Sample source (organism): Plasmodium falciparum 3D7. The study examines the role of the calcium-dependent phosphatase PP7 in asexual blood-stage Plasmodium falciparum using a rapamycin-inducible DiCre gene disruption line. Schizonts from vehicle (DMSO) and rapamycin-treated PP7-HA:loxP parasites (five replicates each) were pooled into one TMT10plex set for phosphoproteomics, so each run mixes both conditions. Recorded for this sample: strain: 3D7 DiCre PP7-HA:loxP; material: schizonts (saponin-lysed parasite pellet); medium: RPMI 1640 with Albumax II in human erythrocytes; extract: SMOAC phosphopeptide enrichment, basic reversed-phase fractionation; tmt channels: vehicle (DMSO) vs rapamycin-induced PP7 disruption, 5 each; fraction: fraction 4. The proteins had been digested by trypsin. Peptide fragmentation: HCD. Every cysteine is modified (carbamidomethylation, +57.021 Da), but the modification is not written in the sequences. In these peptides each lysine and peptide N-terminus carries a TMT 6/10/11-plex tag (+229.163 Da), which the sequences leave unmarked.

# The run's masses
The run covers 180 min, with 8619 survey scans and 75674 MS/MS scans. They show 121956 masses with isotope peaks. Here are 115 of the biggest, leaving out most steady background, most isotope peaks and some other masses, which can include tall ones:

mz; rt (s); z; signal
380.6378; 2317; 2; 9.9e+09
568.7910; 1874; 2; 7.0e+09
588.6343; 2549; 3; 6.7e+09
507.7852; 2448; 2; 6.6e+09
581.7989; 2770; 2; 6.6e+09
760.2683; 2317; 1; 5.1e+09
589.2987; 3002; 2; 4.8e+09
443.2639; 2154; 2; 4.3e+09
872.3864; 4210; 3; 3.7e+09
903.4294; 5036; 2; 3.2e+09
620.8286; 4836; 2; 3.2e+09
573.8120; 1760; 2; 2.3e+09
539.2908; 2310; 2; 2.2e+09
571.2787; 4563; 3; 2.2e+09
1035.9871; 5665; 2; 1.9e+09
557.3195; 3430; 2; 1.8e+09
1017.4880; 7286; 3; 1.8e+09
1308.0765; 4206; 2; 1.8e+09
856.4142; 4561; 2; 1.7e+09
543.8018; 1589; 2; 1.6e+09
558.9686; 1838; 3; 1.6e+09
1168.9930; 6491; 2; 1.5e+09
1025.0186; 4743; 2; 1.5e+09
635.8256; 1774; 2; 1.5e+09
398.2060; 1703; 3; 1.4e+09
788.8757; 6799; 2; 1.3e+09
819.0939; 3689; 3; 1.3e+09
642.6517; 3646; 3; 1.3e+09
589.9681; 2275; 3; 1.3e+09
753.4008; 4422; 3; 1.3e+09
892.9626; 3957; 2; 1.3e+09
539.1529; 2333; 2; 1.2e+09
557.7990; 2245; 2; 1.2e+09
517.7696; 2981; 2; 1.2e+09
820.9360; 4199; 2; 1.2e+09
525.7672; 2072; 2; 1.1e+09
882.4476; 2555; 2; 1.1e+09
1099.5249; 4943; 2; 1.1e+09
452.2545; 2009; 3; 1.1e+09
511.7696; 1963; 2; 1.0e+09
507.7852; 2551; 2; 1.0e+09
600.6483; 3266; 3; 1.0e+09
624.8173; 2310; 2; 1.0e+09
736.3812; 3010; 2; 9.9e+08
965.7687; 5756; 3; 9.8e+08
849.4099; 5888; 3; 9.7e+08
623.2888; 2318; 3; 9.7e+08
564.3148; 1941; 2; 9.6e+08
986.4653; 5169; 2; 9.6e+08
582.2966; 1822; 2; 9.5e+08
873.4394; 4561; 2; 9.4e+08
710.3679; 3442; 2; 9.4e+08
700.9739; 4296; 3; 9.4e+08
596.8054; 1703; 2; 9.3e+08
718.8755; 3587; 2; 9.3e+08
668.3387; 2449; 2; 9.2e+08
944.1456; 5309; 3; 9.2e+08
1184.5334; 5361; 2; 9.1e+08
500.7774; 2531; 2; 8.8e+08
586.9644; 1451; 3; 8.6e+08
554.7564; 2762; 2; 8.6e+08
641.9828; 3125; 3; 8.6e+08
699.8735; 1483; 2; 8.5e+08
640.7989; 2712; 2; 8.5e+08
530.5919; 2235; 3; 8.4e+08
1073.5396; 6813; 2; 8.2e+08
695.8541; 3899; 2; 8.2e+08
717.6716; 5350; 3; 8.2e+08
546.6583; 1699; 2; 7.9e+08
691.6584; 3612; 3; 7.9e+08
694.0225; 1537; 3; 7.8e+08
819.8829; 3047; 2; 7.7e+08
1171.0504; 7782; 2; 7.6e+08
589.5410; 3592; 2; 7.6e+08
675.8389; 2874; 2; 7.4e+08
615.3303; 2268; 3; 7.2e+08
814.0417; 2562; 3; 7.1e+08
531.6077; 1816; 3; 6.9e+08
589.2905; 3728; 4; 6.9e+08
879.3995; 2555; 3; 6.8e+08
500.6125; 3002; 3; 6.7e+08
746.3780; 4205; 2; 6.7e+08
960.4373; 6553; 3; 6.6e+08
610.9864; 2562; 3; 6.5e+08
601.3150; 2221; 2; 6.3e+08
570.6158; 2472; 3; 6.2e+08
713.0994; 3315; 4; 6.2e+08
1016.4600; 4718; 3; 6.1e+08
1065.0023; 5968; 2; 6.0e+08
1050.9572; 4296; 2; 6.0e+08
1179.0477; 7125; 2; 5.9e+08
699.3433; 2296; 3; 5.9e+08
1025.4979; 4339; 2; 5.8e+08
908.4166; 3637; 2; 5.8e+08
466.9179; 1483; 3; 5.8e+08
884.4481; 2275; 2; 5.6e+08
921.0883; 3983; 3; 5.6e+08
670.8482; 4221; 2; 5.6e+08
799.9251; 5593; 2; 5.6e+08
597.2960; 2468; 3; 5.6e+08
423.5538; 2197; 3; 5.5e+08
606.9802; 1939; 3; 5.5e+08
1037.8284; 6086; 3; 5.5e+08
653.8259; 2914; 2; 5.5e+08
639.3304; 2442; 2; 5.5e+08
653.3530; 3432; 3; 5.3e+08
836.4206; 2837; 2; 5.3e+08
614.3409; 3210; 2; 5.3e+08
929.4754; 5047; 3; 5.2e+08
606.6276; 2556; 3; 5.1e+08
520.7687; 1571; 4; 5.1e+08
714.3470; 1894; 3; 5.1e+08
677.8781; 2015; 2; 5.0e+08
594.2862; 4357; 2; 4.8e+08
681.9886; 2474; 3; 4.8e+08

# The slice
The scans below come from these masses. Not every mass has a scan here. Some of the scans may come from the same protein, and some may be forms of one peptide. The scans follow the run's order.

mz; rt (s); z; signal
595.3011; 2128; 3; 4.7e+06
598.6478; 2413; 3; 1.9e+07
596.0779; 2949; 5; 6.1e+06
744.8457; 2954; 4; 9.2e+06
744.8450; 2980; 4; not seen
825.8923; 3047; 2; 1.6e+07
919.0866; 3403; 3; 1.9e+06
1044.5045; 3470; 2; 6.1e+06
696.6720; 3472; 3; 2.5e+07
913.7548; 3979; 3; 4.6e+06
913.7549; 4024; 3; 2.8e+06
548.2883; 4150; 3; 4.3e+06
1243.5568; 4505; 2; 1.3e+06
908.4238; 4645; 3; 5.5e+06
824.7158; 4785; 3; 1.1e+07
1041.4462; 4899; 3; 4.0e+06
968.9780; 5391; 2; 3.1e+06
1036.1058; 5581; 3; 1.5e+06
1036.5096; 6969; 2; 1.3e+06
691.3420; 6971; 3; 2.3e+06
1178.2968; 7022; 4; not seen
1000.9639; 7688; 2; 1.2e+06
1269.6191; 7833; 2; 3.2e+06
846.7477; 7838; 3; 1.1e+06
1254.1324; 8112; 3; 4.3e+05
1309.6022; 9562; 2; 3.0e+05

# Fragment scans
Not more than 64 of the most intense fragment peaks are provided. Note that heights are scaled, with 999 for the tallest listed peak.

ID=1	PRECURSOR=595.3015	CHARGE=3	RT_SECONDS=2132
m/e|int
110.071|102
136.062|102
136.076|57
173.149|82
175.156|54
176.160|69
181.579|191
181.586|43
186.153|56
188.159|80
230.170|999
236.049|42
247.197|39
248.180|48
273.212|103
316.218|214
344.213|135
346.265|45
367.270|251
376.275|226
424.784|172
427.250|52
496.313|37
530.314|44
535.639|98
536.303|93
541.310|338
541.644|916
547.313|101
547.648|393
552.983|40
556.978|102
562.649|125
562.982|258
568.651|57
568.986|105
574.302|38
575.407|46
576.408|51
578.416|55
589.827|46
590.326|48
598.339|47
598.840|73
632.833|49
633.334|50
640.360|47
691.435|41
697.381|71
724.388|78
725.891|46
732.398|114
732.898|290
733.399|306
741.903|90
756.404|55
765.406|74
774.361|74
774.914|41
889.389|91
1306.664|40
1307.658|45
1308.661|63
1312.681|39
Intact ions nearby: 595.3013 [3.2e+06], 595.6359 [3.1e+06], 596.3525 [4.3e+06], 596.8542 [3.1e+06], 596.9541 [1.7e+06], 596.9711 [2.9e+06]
Call: NM(ox)YS(ph)DDKK
Match confidence: 35%
Not ruled out: NM(ox)Y(ph)SDDKK, 15%; anything else, 50%
The peaks do not settle the modification site.
From: Putative E3 ubiquitin-protein ligase protein PFF1365c (PFF1365c, C6KTB7), if the peptide is right
Fragment assignments (best match): [(230.170, "intact tag"), (367.270, "y2^2"), (376.275, "y1"), (316.218, "a1"), (424.784, "y3^2"), (344.213, "b1"), (562.649, "precursor-H3PO4^3"), (136.076, "imm Y"), (427.250, "b2-CH4SO"), (598.339, "y6-H3PO4^2")]

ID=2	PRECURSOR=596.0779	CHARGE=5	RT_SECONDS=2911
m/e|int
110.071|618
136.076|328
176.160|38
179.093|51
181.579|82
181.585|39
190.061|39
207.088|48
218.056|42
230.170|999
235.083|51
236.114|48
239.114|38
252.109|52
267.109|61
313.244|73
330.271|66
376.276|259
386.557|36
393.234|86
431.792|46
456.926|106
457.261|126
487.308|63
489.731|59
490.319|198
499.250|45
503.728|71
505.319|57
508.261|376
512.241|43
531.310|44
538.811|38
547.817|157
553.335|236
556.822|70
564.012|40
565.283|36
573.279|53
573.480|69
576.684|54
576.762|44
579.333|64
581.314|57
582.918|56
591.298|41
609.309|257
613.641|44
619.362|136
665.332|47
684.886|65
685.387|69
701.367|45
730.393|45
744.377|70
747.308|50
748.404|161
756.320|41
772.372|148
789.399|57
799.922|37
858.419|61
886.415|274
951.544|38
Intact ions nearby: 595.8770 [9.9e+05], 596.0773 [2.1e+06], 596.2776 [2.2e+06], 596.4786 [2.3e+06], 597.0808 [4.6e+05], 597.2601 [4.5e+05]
Call: YDTYNHEENDGS(ph)HKEENK
Match confidence: 99%
From: Putative E3 ubiquitin-protein ligase protein PFF1365c (PFF1365c, C6KTB7)
Fragment assignments: [(230.170, "intact tag"), (110.071, "imm H"), (508.261, "b2"), (136.076, "imm Y"), (886.415, "b5"), (376.276, "y1"), (609.309, "b3"), (553.335, "y5^2"), (490.319, "y2"), (748.404, "y4"), (772.372, "b4"), (619.362, "y3"), (393.234, "b1"), (503.728, "b6-NH3^2"), (744.377, "a4"), (685.387, "y8-H3PO4^2 13C"), (684.886, "y8-H3PO4^2"), (487.308, "internal-KE"), (267.109, "internal-HE"), (858.419, "a5"), (581.314, "a3"), (252.109, "internal-NH"), (747.308, "b10-NH3^2"), (730.393, "y4-H2O"), (576.762, "b7^2"), (512.241, "b6^2"), (591.298, "b3-H2O"), (239.114, "internal-HE-CO")]

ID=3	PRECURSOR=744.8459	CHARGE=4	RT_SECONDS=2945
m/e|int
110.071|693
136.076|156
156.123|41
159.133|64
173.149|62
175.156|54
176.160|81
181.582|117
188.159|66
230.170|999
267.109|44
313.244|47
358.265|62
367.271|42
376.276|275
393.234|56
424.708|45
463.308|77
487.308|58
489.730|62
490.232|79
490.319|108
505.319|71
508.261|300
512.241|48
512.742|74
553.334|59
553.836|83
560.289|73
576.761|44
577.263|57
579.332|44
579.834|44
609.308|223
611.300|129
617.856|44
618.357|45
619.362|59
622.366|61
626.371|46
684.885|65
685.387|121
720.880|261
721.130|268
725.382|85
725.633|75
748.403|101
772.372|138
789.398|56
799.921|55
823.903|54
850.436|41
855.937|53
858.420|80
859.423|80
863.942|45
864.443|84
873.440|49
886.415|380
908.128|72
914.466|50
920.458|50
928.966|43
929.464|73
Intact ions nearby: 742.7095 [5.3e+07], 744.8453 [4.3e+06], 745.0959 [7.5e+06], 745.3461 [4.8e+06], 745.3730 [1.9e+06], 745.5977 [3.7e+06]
Same neutral mass as scan 2, at another charge. The peaks in common include scan 2's b5, b6^2, b7^2, y1, y2, y3, y4 and y5^2.
Call: YDTYNHEENDGS(ph)HKEENK
Match confidence: 99%
From: Putative E3 ubiquitin-protein ligase protein PFF1365c (PFF1365c, C6KTB7)
Fragment assignments: [(230.170, "intact tag"), (110.071, "imm H"), (886.415, "b5"), (508.261, "b2"), (376.276, "y1"), (609.308, "b3"), (136.076, "imm Y"), (772.372, "b4"), (490.319, "y2"), (748.403, "y4"), (864.443, "y11-H3PO4^2 13C"), (859.423, "a5 13C"), (858.420, "a5"), (684.885, "y8-H3PO4^2"), (358.265, "y1-H2O"), (619.362, "y3"), (553.334, "y5^2"), (577.263, "b7^2 13C"), (393.234, "b1"), (512.241, "b6^2"), (863.942, "y11-H3PO4^2"), (576.761, "b7^2")]

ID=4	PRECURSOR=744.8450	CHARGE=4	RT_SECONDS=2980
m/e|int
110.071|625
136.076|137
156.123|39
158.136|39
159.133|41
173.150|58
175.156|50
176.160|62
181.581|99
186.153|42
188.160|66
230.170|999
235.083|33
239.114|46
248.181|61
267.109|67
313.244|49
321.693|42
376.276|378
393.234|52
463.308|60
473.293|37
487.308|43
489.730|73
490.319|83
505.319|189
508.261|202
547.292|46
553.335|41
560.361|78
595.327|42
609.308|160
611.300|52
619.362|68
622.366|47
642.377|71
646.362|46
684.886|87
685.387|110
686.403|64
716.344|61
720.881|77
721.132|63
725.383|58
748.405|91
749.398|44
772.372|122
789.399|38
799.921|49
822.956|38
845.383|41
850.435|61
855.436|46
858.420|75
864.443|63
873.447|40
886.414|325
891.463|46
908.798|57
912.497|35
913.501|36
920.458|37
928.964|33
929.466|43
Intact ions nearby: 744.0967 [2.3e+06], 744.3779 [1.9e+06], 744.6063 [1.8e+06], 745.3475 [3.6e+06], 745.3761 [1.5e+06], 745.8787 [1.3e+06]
The same neutral mass as scan 2, in a different charge state. Shared peaks include scan 2's b3, b4, b5, y1, y2, y3, y4 and y5^2.
Call: YDTYNHEENDGS(ph)HKEENK
Match confidence: 99%
From: Putative E3 ubiquitin-protein ligase protein PFF1365c (PFF1365c, C6KTB7)
Fragment assignments: [(230.170, "intact tag"), (110.071, "imm H"), (376.276, "y1"), (886.414, "b5"), (508.261, "b2"), (609.308, "b3"), (136.076, "imm Y"), (772.372, "b4"), (685.387, "y8-H3PO4^2 13C"), (748.405, "y4"), (684.886, "y8-H3PO4^2"), (490.319, "y2"), (858.420, "a5"), (619.362, "y3"), (393.234, "b1"), (553.335, "y5^2"), (473.293, "y2-NH3")]

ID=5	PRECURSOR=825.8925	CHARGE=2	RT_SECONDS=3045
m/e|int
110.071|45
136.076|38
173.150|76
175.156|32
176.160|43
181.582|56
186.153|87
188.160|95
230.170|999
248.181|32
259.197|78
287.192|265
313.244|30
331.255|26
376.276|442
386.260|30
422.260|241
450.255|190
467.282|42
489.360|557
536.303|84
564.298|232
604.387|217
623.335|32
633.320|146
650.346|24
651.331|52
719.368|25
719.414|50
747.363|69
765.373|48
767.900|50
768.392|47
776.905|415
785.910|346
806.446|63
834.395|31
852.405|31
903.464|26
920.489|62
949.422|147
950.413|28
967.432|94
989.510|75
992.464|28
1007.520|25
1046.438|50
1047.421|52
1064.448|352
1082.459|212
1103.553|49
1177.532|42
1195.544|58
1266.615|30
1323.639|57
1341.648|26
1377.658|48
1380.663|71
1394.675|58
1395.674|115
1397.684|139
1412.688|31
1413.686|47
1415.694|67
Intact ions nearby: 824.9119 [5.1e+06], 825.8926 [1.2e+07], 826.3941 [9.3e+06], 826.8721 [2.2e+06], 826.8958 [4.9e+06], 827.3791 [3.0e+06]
Call: GYNS(ph)NSDDIK
Match confidence: 95%
Not ruled out: GYNSNS(ph)DDIK, 5%
The peaks do not settle the modification site.
From: Putative E3 ubiquitin-protein ligase protein PFF1365c (PFF1365c, C6KTB7)
Fragment assignments (best match): [(230.170, "intact tag"), (489.360, "y2"), (376.276, "y1"), (776.905, "precursor-H3PO4^2"), (1064.448, "b8-H3PO4"), (287.192, "b1"), (422.260, "a2"), (564.298, "b3"), (604.387, "y3"), (450.255, "b2"), (949.422, "b7-H3PO4"), (633.320, "b4-H3PO4"), (536.303, "a3"), (259.197, "a1"), (989.510, "y7-H3PO4"), (747.363, "b5-H3PO4"), (806.446, "y5"), (920.489, "y6"), (719.414, "y4"), (1103.553, "y8-H3PO4"), (1177.532, "b9-H3PO4"), (136.076, "imm Y"), (834.395, "b6-H3PO4"), (1266.615, "y9-H3PO4"), (903.464, "y6-NH3")]

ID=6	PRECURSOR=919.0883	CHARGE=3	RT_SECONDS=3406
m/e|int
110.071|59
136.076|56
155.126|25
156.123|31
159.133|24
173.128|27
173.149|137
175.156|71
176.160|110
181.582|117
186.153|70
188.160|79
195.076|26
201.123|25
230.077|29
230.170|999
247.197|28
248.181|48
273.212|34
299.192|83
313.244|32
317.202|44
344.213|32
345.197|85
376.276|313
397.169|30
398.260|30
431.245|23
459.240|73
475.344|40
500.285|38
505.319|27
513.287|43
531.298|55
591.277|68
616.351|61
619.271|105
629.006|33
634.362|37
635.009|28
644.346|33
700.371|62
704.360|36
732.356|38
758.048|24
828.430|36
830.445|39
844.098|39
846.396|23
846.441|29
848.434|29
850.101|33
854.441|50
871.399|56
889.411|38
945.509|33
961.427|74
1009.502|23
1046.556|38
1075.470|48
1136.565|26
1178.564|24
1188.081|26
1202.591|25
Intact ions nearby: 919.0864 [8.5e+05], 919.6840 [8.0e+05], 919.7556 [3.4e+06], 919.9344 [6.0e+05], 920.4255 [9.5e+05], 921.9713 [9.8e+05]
Call: SVDENDY(ph)IM(ox)RNENM(ox)NNVK
Match confidence: 75%
Not ruled out: S(ph)VDENDYIM(ox)RNENM(ox)NNVK, 15%
The peaks do not settle the modification site.
From: Putative E3 ubiquitin-protein ligase protein PFF1365c (PFF1365c, C6KTB7)
Fragment assignments (best match): [(230.170, "intact tag"), (376.276, "y1"), (871.399, "b6-H2O"), (136.076, "imm Y"), (531.298, "b3"), (317.202, "b1"), (513.287, "b3-H2O"), (475.344, "y2"), (889.411, "b6"), (398.260, "b2-H2O")]

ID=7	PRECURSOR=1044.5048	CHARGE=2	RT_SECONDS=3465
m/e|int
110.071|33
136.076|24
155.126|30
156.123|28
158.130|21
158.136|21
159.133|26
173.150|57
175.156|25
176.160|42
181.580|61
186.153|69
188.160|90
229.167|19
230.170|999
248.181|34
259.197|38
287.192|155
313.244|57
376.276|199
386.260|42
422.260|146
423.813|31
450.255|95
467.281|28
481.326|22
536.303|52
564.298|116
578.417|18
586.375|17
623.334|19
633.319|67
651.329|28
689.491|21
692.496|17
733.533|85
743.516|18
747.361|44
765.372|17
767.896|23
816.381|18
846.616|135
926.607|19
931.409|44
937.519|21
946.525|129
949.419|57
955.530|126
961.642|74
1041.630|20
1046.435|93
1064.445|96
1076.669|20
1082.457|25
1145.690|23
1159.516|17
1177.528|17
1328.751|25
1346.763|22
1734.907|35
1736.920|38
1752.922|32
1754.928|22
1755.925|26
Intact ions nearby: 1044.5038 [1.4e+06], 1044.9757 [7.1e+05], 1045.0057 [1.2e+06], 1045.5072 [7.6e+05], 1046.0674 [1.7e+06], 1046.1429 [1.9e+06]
Compared with scan 5, the neutral mass is about 437.22 Da heavier. The peaks in common include scan 5's b1, b2, b3 and y1.
Call: GYNS(ph)NS(ph)DDIKK
Match confidence: 99%
From: Putative E3 ubiquitin-protein ligase protein PFF1365c (PFF1365c, C6KTB7)
Fragment assignments: [(230.170, "intact tag"), (376.276, "y1"), (287.192, "b1"), (422.260, "a2"), (846.616, "y3"), (564.298, "b3"), (450.255, "b2"), (733.533, "y2"), (961.642, "y4"), (633.319, "b4-H3PO4"), (536.303, "a3"), (747.361, "b5-H3PO4"), (259.197, "a1"), (136.076, "imm Y"), (1145.690, "y6-H3PO4"), (1076.669, "y5"), (586.375, "internal-DIK")]

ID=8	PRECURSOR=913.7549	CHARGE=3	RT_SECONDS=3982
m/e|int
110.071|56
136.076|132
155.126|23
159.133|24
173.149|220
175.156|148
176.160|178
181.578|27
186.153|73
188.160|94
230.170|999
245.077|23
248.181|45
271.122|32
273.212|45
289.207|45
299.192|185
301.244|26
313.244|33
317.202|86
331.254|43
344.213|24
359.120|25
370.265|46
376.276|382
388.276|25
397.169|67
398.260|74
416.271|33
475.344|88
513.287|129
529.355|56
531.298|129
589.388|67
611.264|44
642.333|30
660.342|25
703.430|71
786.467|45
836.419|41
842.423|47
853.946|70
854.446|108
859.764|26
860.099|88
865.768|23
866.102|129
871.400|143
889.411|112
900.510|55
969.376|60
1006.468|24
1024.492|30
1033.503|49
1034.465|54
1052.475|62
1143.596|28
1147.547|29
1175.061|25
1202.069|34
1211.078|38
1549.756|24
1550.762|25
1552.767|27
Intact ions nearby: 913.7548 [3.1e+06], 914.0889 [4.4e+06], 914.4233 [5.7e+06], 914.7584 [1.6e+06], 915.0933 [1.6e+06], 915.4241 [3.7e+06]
Call: S(ph)VDENDYIM(ox)RNENMNNVK
Match confidence: 99%
From: Putative E3 ubiquitin-protein ligase protein PFF1365c (PFF1365c, C6KTB7)
Fragment assignments: [(230.170, "intact tag"), (376.276, "y1"), (871.400, "b6-H3PO4"), (136.076, "imm Y"), (513.287, "b3-H3PO4"), (475.344, "y2"), (398.260, "b2-H3PO4"), (703.430, "y4"), (589.388, "y3"), (397.169, "b1"), (969.376, "b6"), (1034.465, "b7-H3PO4"), (611.264, "b3"), (642.333, "b4-H3PO4"), (1147.547, "b8-H3PO4"), (359.120, "internal-DEN")]

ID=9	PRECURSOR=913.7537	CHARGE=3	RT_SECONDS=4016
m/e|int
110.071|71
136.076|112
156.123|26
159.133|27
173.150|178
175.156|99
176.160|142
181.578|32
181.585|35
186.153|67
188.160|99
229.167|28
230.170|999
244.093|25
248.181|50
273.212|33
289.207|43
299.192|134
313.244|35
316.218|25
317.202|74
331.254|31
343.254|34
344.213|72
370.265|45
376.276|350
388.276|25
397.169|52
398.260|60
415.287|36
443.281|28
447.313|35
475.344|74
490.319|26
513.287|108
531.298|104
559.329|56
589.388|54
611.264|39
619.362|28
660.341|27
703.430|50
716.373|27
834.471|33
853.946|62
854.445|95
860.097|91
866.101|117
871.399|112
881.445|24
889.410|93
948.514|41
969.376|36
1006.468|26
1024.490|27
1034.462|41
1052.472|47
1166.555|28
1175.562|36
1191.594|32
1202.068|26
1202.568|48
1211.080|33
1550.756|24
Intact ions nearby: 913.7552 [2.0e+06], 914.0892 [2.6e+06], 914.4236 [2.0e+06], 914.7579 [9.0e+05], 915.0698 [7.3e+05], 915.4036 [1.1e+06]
Same precursor as scan 8. Recurring here: scan 8's b1, b3, b6, y1, y2, y3 and y4.
Call: S(ph)VDENDYIM(ox)RNENMNNVK
Match confidence: 98%
From: Putative E3 ubiquitin-protein ligase protein PFF1365c (PFF1365c, C6KTB7)
Fragment assignments: [(230.170, "intact tag"), (376.276, "y1"), (136.076, "imm Y"), (871.399, "b6-H3PO4"), (513.287, "b3-H3PO4"), (475.344, "y2"), (398.260, "b2-H3PO4"), (589.388, "y3"), (397.169, "b1"), (703.430, "y4"), (948.514, "y6"), (1034.462, "b7-H3PO4"), (611.264, "b3"), (969.376, "b6"), (834.471, "y5"), (1191.594, "y8")]

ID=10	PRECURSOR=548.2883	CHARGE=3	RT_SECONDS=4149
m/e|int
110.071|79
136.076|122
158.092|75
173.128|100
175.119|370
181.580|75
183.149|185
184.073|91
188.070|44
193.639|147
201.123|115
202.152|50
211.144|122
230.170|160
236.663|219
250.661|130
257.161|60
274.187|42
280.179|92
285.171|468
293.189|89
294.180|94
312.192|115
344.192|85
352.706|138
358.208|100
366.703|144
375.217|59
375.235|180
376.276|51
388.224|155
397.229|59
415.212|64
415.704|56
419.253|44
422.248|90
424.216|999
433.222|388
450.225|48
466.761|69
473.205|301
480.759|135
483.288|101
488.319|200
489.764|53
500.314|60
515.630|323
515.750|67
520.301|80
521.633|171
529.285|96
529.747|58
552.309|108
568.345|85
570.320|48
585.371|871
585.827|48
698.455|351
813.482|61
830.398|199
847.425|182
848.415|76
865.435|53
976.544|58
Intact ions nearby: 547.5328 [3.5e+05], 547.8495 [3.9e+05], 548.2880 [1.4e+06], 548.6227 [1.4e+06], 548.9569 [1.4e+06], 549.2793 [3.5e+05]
Call: RNS(ph)YDIPITVR
Match confidence: 99%
From: Putative E3 ubiquitin-protein ligase protein PFF1365c (PFF1365c, C6KTB7)
Fragment assignments: [(424.216, "b5-H3PO4^2"), (585.371, "y5"), (285.171, "b3-H3PO4^2"), (175.119, "y1"), (698.455, "y6"), (515.630, "precursor-H3PO4^3"), (473.205, "b5^2"), (488.319, "y4"), (183.149, "internal-IP-CO"), (847.425, "b5-H3PO4"), (375.235, "y3"), (230.170, "intact tag"), (193.639, "b1^2"), (366.703, "b4-H3PO4^2"), (480.759, "b6-H3PO4^2"), (250.661, "b2^2"), (136.076, "imm Y"), (211.144, "internal-IP"), (201.123, "internal-TV"), (312.192, "internal-PIT"), (483.288, "b2-NH3"), (358.208, "y3-NH3"), (173.128, "internal-TV-CO"), (529.285, "b7-H3PO4^2"), (294.180, "internal-PIT-H2O"), (293.189, "y5^2"), (568.345, "y5-NH3"), (158.092, "y1-NH3"), (813.482, "y7"), (500.314, "b2"), (257.161, "y2-NH3"), (976.544, "y8"), (529.747, "b6^2"), (585.827, "b8-H3PO4^2"), (274.187, "y2")]

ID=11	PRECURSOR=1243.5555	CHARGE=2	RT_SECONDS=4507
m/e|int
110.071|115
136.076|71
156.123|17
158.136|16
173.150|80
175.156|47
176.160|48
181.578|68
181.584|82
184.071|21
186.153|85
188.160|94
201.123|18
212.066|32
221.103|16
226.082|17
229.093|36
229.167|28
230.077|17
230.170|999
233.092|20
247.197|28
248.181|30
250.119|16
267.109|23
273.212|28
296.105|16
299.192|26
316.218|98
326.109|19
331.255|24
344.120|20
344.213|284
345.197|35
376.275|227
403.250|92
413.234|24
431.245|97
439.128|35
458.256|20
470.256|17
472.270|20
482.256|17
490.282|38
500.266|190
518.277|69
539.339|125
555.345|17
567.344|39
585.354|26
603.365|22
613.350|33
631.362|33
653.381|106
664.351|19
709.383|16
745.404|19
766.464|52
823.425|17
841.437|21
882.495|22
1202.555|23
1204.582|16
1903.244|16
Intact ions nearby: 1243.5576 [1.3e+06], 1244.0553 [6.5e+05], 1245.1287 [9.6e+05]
Call: NSSINNNNDCY(ph)DINYK
Match confidence: 99%
From: Putative E3 ubiquitin-protein ligase protein PFF1365c (PFF1365c, C6KTB7)
Fragment assignments: [(230.170, "intact tag"), (344.213, "b1"), (376.275, "y1"), (500.266, "b3-H2O"), (539.339, "y2"), (653.381, "y3"), (316.218, "a1"), (431.245, "b2"), (403.250, "a2"), (136.076, "imm Y"), (518.277, "b3"), (766.464, "y4"), (490.282, "a3"), (613.350, "b4-H2O"), (631.362, "b4"), (413.234, "b2-H2O"), (1202.555, "b9"), (603.365, "a4"), (841.437, "b6-H2O"), (344.120, "internal-NND"), (745.404, "b5")]

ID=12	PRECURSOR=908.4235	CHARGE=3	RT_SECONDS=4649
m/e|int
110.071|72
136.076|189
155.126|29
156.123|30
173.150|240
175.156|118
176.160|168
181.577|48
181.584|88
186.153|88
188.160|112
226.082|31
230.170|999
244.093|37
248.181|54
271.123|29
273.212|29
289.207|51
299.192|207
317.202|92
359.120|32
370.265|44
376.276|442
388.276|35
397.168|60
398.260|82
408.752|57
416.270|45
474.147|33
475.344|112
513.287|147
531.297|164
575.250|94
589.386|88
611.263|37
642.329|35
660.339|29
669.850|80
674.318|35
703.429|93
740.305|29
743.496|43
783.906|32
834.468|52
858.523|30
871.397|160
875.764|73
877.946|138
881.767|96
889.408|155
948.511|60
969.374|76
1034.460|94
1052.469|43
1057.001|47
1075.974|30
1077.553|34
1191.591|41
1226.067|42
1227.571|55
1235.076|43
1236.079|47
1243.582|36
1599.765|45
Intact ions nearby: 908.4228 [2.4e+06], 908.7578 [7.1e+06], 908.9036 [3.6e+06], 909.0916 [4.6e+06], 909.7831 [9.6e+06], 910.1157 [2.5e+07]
Against scan 9, the neutral mass is about 15.99 Da lighter. The peaks in common include scan 9's b6, y1, y2, y3, y4, y5, y6 and y8.
Call: S(ph)VDENDYIMRNENMNNVK
Match confidence: 99%
From: Putative E3 ubiquitin-protein ligase protein PFF1365c (PFF1365c, C6KTB7)
Fragment assignments: [(230.170, "intact tag"), (376.276, "y1"), (136.076, "imm Y"), (871.397, "b6-H3PO4"), (513.287, "b3-H3PO4"), (877.946, "y12^2"), (475.344, "y2"), (1034.460, "b7-H3PO4"), (703.429, "y4"), (589.386, "y3"), (398.260, "b2-H3PO4"), (969.374, "b6"), (875.764, "precursor-H3PO4^3"), (397.168, "b1"), (948.511, "y6"), (834.468, "y5"), (1057.001, "y15^2"), (1191.591, "y8"), (611.263, "b3"), (642.329, "b4-H3PO4"), (1077.553, "y7"), (474.147, "internal-DEND"), (359.120, "internal-DEN"), (1075.974, "b16-H3PO4^2"), (740.305, "b4")]

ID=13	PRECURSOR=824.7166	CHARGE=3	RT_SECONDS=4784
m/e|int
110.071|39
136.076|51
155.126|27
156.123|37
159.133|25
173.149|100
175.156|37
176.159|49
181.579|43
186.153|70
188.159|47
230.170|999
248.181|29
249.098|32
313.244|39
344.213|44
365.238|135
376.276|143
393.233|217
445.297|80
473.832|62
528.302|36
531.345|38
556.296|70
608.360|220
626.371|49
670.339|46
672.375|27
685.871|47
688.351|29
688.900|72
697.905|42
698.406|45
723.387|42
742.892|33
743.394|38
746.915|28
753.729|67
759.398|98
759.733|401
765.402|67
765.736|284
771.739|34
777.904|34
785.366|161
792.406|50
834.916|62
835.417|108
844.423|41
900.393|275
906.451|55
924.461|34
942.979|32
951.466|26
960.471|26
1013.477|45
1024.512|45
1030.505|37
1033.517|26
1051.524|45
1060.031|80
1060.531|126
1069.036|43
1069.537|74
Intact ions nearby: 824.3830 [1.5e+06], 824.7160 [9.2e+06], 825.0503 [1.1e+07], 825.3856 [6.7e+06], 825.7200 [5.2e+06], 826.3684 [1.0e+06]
Call: YYNDDLKNS(ph)DYS(ph)K
Match confidence: 99%
From: Putative E3 ubiquitin-protein ligase protein PFF1365c (PFF1365c, C6KTB7)
Fragment assignments: [(230.170, "intact tag"), (900.393, "b5"), (608.360, "y3-H3PO4"), (393.233, "b1"), (785.366, "b4"), (376.276, "y1"), (365.238, "a1"), (835.417, "b10-H3PO4^2 13C"), (445.297, "y2-H3PO4"), (556.296, "b2"), (834.916, "b10-H3PO4^2"), (136.076, "imm Y"), (685.871, "b7^2"), (670.339, "b3"), (1013.477, "b6"), (723.387, "y4-H3PO4"), (743.394, "b8^2 13C"), (528.302, "a2"), (742.892, "b8^2")]

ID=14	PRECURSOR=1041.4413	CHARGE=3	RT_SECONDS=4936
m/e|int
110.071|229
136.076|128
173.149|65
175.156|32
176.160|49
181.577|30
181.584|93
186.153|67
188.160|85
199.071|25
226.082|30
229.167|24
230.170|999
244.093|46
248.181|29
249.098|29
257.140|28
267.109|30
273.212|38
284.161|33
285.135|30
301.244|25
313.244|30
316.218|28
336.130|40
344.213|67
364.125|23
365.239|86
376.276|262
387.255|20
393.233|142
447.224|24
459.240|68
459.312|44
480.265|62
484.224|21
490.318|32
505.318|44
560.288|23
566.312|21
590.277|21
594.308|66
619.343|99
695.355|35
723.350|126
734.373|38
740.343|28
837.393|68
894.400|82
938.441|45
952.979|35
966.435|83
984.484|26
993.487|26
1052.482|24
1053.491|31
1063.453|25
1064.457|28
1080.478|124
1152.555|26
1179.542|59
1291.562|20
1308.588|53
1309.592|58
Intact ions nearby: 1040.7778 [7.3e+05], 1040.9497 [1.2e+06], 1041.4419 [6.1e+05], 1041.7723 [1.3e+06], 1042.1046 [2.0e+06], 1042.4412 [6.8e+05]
Call: YSNENENVEY(ph)LSEHFCDCM(ox)K
Match confidence: 50%
Not ruled out: YSNENENVEYLS(ph)EHFCDCM(ox)K, 45%
The peaks do not settle the modification site.
From: Putative E3 ubiquitin-protein ligase protein PFF1365c (PFF1365c, C6KTB7)
Fragment assignments (best match): [(230.170, "intact tag"), (376.276, "y1"), (110.071, "imm H"), (393.233, "b1"), (136.076, "imm Y"), (723.350, "b4"), (1080.478, "b7"), (619.343, "y3-CH4SO"), (365.239, "a1"), (966.435, "b6"), (894.400, "y5-CH4SO"), (837.393, "b5"), (594.308, "b3"), (480.265, "b2"), (1179.542, "b8"), (1309.592, "b9 13C"), (1308.588, "b9"), (938.441, "a6"), (459.312, "y2-CH4SO"), (734.373, "y4-CH4SO"), (695.355, "a4"), (1053.491, "a7 13C"), (1064.457, "b7-NH3 13C"), (1063.453, "b7-NH3"), (1052.482, "a7"), (566.312, "a3"), (1291.562, "b9-NH3")]

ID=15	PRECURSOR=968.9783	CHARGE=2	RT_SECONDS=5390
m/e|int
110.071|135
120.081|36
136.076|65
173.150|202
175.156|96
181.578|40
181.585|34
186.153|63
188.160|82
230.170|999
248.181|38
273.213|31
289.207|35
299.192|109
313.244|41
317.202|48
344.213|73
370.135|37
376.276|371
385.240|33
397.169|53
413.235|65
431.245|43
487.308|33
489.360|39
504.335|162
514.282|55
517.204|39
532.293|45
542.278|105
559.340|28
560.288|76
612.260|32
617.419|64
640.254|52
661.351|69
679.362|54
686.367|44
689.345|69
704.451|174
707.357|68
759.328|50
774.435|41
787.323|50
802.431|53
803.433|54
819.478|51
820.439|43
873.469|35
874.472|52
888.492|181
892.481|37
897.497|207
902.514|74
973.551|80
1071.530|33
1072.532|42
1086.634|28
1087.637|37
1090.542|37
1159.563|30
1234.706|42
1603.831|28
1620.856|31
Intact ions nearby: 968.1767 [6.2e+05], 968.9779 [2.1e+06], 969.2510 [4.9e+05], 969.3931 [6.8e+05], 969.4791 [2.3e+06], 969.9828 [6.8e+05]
Call: S(ph)NEFLAM(ox)DSIQK
Match confidence: 99%
From: Putative E3 ubiquitin-protein ligase protein PFF1365c (PFF1365c, C6KTB7)
Fragment assignments: [(230.170, "intact tag"), (376.276, "y1"), (704.451, "y4"), (504.335, "y2"), (542.278, "b3-H3PO4"), (973.551, "y7-CH4SO"), (902.514, "y6-CH4SO"), (689.345, "b4-H3PO4"), (413.235, "b2-H3PO4"), (617.419, "y3"), (803.433, "b5-H3PO4 13C"), (802.431, "b5-H3PO4"), (397.169, "b1"), (640.254, "b3"), (819.478, "y5"), (759.328, "a4"), (787.323, "b4"), (1087.637, "y8-CH4SO 13C"), (120.081, "imm F"), (873.469, "b6-H3PO4"), (487.308, "y2-NH3"), (612.260, "a3"), (1086.634, "y8-CH4SO")]

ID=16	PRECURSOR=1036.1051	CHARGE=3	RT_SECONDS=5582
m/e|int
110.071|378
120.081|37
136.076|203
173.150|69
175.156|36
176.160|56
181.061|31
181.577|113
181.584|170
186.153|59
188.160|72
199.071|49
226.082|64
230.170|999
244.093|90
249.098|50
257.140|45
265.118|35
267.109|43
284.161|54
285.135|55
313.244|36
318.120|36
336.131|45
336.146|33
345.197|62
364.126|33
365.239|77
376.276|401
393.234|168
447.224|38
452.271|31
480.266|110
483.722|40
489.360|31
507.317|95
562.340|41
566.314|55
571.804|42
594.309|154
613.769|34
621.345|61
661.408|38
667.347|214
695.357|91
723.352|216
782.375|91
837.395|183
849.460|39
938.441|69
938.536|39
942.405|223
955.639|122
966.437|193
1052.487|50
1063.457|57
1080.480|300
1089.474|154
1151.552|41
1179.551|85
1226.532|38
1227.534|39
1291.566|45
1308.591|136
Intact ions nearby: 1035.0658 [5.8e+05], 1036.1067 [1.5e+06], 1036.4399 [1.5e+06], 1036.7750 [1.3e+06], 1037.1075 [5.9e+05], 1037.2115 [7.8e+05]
Call: YSNENENVEYLS(ph)EHFCDCMK
Match confidence: 50%
Not ruled out: YSNENENVEY(ph)LSEHFCDCMK, 45%
The peaks do not settle the modification site.
From: Putative E3 ubiquitin-protein ligase protein PFF1365c (PFF1365c, C6KTB7)
Fragment assignments (best match): [(230.170, "intact tag"), (376.276, "y1"), (110.071, "imm H"), (1080.480, "b7"), (942.405, "y5"), (723.352, "b4"), (667.347, "y3"), (136.076, "imm Y"), (966.437, "b6"), (837.395, "b5"), (393.234, "b1"), (1089.474, "y6"), (594.309, "b3"), (1308.591, "b9"), (480.266, "b2"), (507.317, "y2"), (782.375, "y4"), (695.357, "a4"), (244.093, "internal-NE"), (1179.551, "b8"), (365.239, "a1"), (938.441, "a6"), (226.082, "internal-NE-H2O"), (1063.457, "b7-NH3"), (285.135, "internal-HF"), (566.314, "a3"), (249.098, "internal-EH-H2O"), (1052.487, "a7"), (1291.566, "b9-NH3"), (257.140, "internal-HF-CO"), (267.109, "internal-EH"), (1151.552, "a8"), (1227.534, "y7 13C"), (1226.532, "y7"), (120.081, "imm F"), (613.769, "y7^2"), (452.271, "a2")]

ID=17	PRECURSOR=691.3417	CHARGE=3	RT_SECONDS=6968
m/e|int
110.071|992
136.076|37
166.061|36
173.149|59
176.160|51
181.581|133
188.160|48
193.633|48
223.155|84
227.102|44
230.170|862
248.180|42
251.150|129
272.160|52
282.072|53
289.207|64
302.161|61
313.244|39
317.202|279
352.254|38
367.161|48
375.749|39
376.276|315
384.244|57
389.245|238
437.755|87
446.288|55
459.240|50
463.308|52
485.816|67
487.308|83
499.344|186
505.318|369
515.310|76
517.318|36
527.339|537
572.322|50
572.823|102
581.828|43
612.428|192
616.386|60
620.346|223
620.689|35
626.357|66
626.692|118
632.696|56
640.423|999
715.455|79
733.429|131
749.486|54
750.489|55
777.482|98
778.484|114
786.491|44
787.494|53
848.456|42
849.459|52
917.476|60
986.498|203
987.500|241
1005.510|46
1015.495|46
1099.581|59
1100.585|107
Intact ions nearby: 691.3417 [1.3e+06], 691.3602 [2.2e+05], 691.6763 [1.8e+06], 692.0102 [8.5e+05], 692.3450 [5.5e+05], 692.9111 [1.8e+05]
Call: SPILHLS(ph)S(ph)DLDEK
Match confidence: 99%
From: Putative E3 ubiquitin-protein ligase protein PFF1365c (PFF1365c, C6KTB7)
Fragment assignments: [(640.423, "b4"), (110.071, "imm H"), (230.170, "intact tag"), (527.339, "b3"), (505.318, "y2"), (376.276, "y1"), (317.202, "b1"), (389.245, "b5^2"), (620.346, "y3"), (612.428, "a4"), (499.344, "a3"), (733.429, "y4"), (251.150, "internal-LH"), (777.482, "b5"), (223.155, "internal-LH-CO"), (487.308, "y2-H2O"), (289.207, "a1"), (302.161, "y3-NH3^2"), (917.476, "y6-H3PO4"), (749.486, "a5"), (459.240, "y6-H3PO4^2"), (848.456, "y5")]

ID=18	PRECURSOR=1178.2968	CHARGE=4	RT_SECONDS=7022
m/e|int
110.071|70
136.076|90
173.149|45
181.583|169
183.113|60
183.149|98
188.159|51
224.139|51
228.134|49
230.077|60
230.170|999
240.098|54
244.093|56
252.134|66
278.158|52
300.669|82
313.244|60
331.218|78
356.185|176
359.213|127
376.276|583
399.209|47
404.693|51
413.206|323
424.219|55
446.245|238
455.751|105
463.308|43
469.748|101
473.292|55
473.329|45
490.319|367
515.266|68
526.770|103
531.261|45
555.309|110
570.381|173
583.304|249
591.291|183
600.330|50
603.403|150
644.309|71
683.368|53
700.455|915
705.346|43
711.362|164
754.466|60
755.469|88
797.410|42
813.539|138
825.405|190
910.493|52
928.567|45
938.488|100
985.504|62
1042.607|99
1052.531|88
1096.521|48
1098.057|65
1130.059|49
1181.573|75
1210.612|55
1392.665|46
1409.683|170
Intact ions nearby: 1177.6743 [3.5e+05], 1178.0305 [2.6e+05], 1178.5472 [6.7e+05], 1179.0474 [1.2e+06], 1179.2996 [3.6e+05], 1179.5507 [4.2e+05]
Call: ESHQNINEIDPDDNNKS(ph)NVYS(ph)S(ph)IEQVNDLPLNK
Match confidence: 35%
Not ruled out: ESHQNINEIDPDDNNKSNVY(ph)S(ph)S(ph)IEQVNDLPLNK, 20%; ESHQNINEIDPDDNNKS(ph)NVY(ph)S(ph)SIEQVNDLPLNK, 20%; ESHQNINEIDPDDNNKS(ph)NVY(ph)SS(ph)IEQVNDLPLNK, 20%
The peaks do not settle the modification site.
From: Putative E3 ubiquitin-protein ligase protein PFF1365c (PFF1365c, C6KTB7)
Fragment assignments (best match): [(230.170, "intact tag"), (700.455, "y4"), (376.276, "y1"), (490.319, "y2"), (413.206, "b5^2"), (583.304, "b3"), (446.245, "b2"), (825.405, "b5"), (591.291, "b8^2"), (356.185, "b4^2"), (1409.683, "b10"), (711.362, "b4"), (603.403, "y3"), (813.539, "y5"), (359.213, "b1"), (555.309, "a3"), (526.770, "b7^2"), (469.748, "b6^2"), (938.488, "b6"), (1042.607, "y7"), (136.076, "imm Y"), (1052.531, "b7"), (331.218, "a1"), (1181.573, "b8"), (110.071, "imm H"), (230.077, "internal-DN"), (244.093, "internal-NE"), (473.292, "y2-NH3"), (683.368, "a4"), (910.493, "a6"), (404.693, "b5-NH3^2"), (228.134, "internal-NI"), (1392.665, "b10-NH3"), (928.567, "y6"), (705.346, "b10^2"), (797.410, "a5")]

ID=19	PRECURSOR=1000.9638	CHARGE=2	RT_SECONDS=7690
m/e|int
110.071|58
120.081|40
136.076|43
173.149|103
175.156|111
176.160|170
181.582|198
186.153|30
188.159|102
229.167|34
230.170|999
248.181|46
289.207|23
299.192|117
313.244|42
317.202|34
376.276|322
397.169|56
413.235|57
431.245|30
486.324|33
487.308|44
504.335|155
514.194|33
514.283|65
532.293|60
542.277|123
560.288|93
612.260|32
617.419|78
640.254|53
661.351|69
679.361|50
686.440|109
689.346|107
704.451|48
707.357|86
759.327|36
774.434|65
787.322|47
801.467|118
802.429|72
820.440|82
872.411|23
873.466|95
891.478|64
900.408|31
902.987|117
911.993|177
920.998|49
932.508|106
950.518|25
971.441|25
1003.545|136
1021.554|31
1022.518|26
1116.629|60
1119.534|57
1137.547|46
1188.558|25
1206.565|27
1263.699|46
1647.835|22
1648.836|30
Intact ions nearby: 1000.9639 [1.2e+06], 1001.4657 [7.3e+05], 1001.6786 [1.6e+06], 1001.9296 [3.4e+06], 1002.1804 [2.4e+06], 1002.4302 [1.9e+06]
Compared with scan 15, this peptide measures about 63.97 Da heavier. Shared peaks include scan 15's b1, b3, b4, y1, y2 and y3.
Call: S(ph)NEFLAMDS(ph)IQK
Match confidence: 99%
From: Putative E3 ubiquitin-protein ligase protein PFF1365c (PFF1365c, C6KTB7)
Fragment assignments: [(230.170, "intact tag"), (376.276, "y1"), (504.335, "y2"), (1003.545, "y7-H3PO4"), (542.277, "b3-H3PO4"), (801.467, "y5-H3PO4"), (686.440, "y4-H3PO4"), (689.346, "b4-H3PO4"), (932.508, "y6-H3PO4"), (873.466, "b6-H3PO4"), (617.419, "y3"), (802.429, "b5-H3PO4"), (1116.629, "y8-H3PO4"), (413.235, "b2-H3PO4"), (1119.534, "b8-H3PO4"), (397.169, "b1"), (640.254, "b3"), (787.322, "b4"), (1263.699, "y9-H3PO4"), (487.308, "y2-NH3"), (120.081, "imm F"), (759.327, "a4"), (486.324, "y2-H2O"), (612.260, "a3"), (900.408, "b5"), (971.441, "b6"), (872.411, "a5")]

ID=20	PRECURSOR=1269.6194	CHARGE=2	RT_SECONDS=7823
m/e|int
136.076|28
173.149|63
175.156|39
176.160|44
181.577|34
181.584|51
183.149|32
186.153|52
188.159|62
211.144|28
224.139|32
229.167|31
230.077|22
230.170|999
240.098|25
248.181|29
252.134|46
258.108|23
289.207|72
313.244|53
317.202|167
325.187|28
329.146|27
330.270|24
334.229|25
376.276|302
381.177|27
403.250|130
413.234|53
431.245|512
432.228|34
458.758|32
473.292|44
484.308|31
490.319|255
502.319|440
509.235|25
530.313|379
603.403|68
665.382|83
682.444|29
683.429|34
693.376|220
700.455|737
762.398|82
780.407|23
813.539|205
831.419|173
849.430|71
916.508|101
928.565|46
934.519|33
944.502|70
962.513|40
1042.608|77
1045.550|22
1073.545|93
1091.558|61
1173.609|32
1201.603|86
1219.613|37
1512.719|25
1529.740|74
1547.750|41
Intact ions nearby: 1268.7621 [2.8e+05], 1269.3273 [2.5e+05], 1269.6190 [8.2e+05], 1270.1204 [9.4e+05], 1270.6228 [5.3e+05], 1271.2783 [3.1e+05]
Call: SNVYS(ph)S(ph)IEQVNDLPLNK
Match confidence: 99%
From: Putative E3 ubiquitin-protein ligase protein PFF1365c (PFF1365c, C6KTB7)
Fragment assignments: [(230.170, "intact tag"), (700.455, "y4"), (431.245, "b2"), (502.319, "a3"), (530.313, "b3"), (376.276, "y1"), (490.319, "y2"), (693.376, "b4"), (813.539, "y5"), (831.419, "y12-NH3^2"), (317.202, "b1"), (403.250, "a2"), (665.382, "a4"), (762.398, "b5-H3PO4"), (1042.608, "y7"), (289.207, "a1"), (603.403, "y3"), (413.234, "b2-H2O"), (928.565, "y6"), (473.292, "y2-NH3"), (683.429, "y4-NH3"), (183.149, "internal-LP-CO"), (682.444, "y4-H2O"), (211.144, "internal-LP"), (136.076, "imm Y"), (325.187, "internal-PLN"), (329.146, "internal-VND"), (240.098, "internal-EQ-H2O"), (258.108, "internal-EQ"), (230.077, "internal-ND")]

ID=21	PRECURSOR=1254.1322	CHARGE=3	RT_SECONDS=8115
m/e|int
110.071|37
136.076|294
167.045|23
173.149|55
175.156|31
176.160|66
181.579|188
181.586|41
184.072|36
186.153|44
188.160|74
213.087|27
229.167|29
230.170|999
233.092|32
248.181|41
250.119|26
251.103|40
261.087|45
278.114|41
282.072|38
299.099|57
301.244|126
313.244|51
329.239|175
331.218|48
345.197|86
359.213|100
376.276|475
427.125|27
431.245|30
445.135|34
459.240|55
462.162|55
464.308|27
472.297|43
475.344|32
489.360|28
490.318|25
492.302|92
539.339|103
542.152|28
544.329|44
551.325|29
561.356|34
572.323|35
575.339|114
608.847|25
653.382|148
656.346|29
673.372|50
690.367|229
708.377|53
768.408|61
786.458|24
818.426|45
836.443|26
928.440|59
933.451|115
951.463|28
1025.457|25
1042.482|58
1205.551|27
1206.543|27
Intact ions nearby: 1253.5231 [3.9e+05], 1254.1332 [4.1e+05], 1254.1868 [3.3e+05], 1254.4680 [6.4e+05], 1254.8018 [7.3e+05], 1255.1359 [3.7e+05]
Call: VYTDQDY(ph)S(ph)NEDYS(ph)NDYNYNCDNYK
Match confidence: 10%
Not ruled out: VYTDQDYS(ph)NEDY(ph)S(ph)NDYNYNCDNYK, 5%; VYTDQDYS(ph)NEDYS(ph)NDY(ph)NYNCDNYK, 5%; VYT(ph)DQDY(ph)SNEDYS(ph)NDYNYNCDNYK, 5%; anything else, 75%
The peaks do not settle the modification site.
From: Putative E3 ubiquitin-protein ligase protein PFF1365c (PFF1365c, C6KTB7), if the peptide is right
Fragment assignments (best match): [(230.170, "intact tag"), (376.276, "y1"), (136.076, "imm Y"), (690.367, "b4-H2O"), (329.239, "b1"), (653.382, "y3"), (301.244, "a1"), (933.451, "b6-H2O"), (575.339, "b3-H2O"), (539.339, "y2"), (492.302, "b2"), (768.408, "y4"), (928.440, "y5"), (1042.482, "y6"), (708.377, "b4"), (818.426, "b5-H2O"), (278.114, "internal-YN"), (951.463, "b6"), (464.308, "a2"), (1205.551, "y7"), (250.119, "internal-YN-CO"), (836.443, "b5"), (1025.457, "y6-NH3")]

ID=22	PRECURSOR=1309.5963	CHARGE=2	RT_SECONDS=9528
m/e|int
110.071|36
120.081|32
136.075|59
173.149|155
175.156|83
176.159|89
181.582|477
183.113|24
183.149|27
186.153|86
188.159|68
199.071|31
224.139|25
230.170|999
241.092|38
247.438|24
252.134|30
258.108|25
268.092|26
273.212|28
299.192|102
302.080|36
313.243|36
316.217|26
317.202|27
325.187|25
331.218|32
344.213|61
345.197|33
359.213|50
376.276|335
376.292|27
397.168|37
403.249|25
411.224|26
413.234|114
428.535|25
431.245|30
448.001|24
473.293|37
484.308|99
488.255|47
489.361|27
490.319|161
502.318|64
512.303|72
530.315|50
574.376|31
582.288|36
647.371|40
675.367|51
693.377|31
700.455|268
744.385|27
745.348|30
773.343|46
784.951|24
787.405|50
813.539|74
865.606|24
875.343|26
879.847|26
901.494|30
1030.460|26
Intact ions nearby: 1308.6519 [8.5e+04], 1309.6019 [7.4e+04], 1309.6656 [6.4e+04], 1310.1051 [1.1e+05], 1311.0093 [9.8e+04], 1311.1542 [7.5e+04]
Compared with scan 20, this peptide measures about 79.95 Da heavier. Shared peaks include scan 20's y1, y2, y4 and y5. Moved by the same mass: scan 20's b4 to 773.343.
Call: S(ph)NVYS(ph)S(ph)IEQVNDLPLNK
Match confidence: 90%
Not ruled out: SNVY(ph)S(ph)S(ph)IEQVNDLPLNK, 5%
The peaks do not settle the modification site.
From: Putative E3 ubiquitin-protein ligase protein PFF1365c (PFF1365c, C6KTB7)
Fragment assignments (best match): [(230.170, "intact tag"), (376.276, "y1"), (700.455, "y4"), (490.319, "y2"), (413.234, "b2-H3PO4"), (813.539, "y5"), (512.303, "b3-H3PO4"), (136.075, "imm Y"), (675.367, "b4-H3PO4"), (773.343, "b4"), (397.168, "b1"), (473.293, "y2-NH3"), (582.288, "a3"), (745.348, "a4"), (325.187, "internal-PLN")]

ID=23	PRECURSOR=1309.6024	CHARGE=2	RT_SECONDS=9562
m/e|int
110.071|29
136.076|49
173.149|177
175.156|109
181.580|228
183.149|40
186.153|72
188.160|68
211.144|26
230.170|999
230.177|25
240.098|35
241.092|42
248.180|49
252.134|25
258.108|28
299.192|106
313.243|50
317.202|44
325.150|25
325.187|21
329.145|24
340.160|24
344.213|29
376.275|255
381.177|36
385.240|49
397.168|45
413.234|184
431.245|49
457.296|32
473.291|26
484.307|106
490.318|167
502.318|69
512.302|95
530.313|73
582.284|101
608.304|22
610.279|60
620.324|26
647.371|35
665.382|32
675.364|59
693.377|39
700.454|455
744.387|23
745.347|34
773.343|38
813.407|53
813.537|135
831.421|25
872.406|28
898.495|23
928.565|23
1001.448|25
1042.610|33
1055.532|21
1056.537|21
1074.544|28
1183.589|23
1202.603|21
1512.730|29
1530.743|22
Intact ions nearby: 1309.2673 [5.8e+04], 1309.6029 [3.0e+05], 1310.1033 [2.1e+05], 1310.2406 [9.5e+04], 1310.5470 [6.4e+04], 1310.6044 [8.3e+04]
Same precursor as scan 22. Recurring here: scan 22's b1, b4, y1, y2, y4 and y5.
Call: S(ph)NVYS(ph)S(ph)IEQVNDLPLNK
Match confidence: 95%
From: Putative E3 ubiquitin-protein ligase protein PFF1365c (PFF1365c, C6KTB7)
Fragment assignments: [(230.170, "intact tag"), (700.454, "y4"), (376.275, "y1"), (413.234, "b2-H3PO4"), (490.318, "y2"), (813.537, "y5"), (582.284, "a3"), (512.302, "b3-H3PO4"), (610.279, "b3"), (675.364, "b4-H3PO4"), (136.076, "imm Y"), (397.168, "b1"), (773.343, "b4"), (745.347, "a4"), (1042.610, "y7"), (473.291, "y2-NH3"), (831.421, "y12-NH3^2"), (329.145, "internal-VND"), (928.565, "y6"), (325.187, "internal-PLN")]

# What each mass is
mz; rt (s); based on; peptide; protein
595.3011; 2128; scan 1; NM(ox)YS(ph)DDKK (only a guess); PFF1365c, if the peptide is right
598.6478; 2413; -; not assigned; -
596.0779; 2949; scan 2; YDTYNHEENDGS(ph)HKEENK; PFF1365c
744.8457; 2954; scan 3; YDTYNHEENDGS(ph)HKEENK; PFF1365c
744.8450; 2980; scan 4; YDTYNHEENDGS(ph)HKEENK; PFF1365c
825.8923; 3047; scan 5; GYNS(ph)NSDDIK (site uncertain); PFF1365c
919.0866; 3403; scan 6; SVDENDY(ph)IM(ox)RNENM(ox)NNVK (site uncertain); PFF1365c
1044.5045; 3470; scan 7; GYNS(ph)NS(ph)DDIKK; PFF1365c
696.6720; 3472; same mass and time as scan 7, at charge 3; GYNS(ph)NS(ph)DDIKK; PFF1365c
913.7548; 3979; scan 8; S(ph)VDENDYIM(ox)RNENMNNVK; PFF1365c
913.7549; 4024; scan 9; S(ph)VDENDYIM(ox)RNENMNNVK; PFF1365c
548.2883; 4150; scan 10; RNS(ph)YDIPITVR; PFF1365c
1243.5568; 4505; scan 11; NSSINNNNDCY(ph)DINYK; PFF1365c
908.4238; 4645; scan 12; S(ph)VDENDYIMRNENMNNVK; PFF1365c
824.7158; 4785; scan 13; YYNDDLKNS(ph)DYS(ph)K; PFF1365c
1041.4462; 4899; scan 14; YSNENENVEY(ph)LSEHFCDCM(ox)K (site uncertain); PFF1365c
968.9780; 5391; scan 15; S(ph)NEFLAM(ox)DSIQK; PFF1365c
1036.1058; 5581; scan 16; YSNENENVEYLS(ph)EHFCDCMK (site uncertain); PFF1365c
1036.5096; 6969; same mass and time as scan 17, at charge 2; SPILHLS(ph)S(ph)DLDEK; PFF1365c
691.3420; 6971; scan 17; SPILHLS(ph)S(ph)DLDEK; PFF1365c
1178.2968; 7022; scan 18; ESHQNINEIDPDDNNKS(ph)NVYS(ph)S(ph)IEQVNDLPLNK (site uncertain); PFF1365c
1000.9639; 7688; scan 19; S(ph)NEFLAMDS(ph)IQK; PFF1365c
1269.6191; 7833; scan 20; SNVYS(ph)S(ph)IEQVNDLPLNK; PFF1365c
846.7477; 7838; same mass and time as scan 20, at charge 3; SNVYS(ph)S(ph)IEQVNDLPLNK; PFF1365c
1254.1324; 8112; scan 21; VYTDQDY(ph)S(ph)NEDYS(ph)NDYNYNCDNYK (only a guess); PFF1365c, if the peptide is right
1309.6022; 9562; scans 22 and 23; S(ph)NVYS(ph)S(ph)IEQVNDLPLNK; PFF1365c

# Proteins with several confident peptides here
- Scans 2, 3, 4, 5, 6, 7, 8, 9, 10, 11, 12, 13, 14, 15, 16, 17, 18, 19, 20, 22 and 23: 12 peptides of Putative E3 ubiquitin-protein ligase protein PFF1365c (PFF1365c, C6KTB7). These scans cover residues 2289-2321, 2324-2336, 2368-2379, 2425-2435, 2654-2671, 2864-2874, 2920-2932, 3595-3628 and 3630-3649 of its 10287 residues. Scans 1 and 21 may belong here too.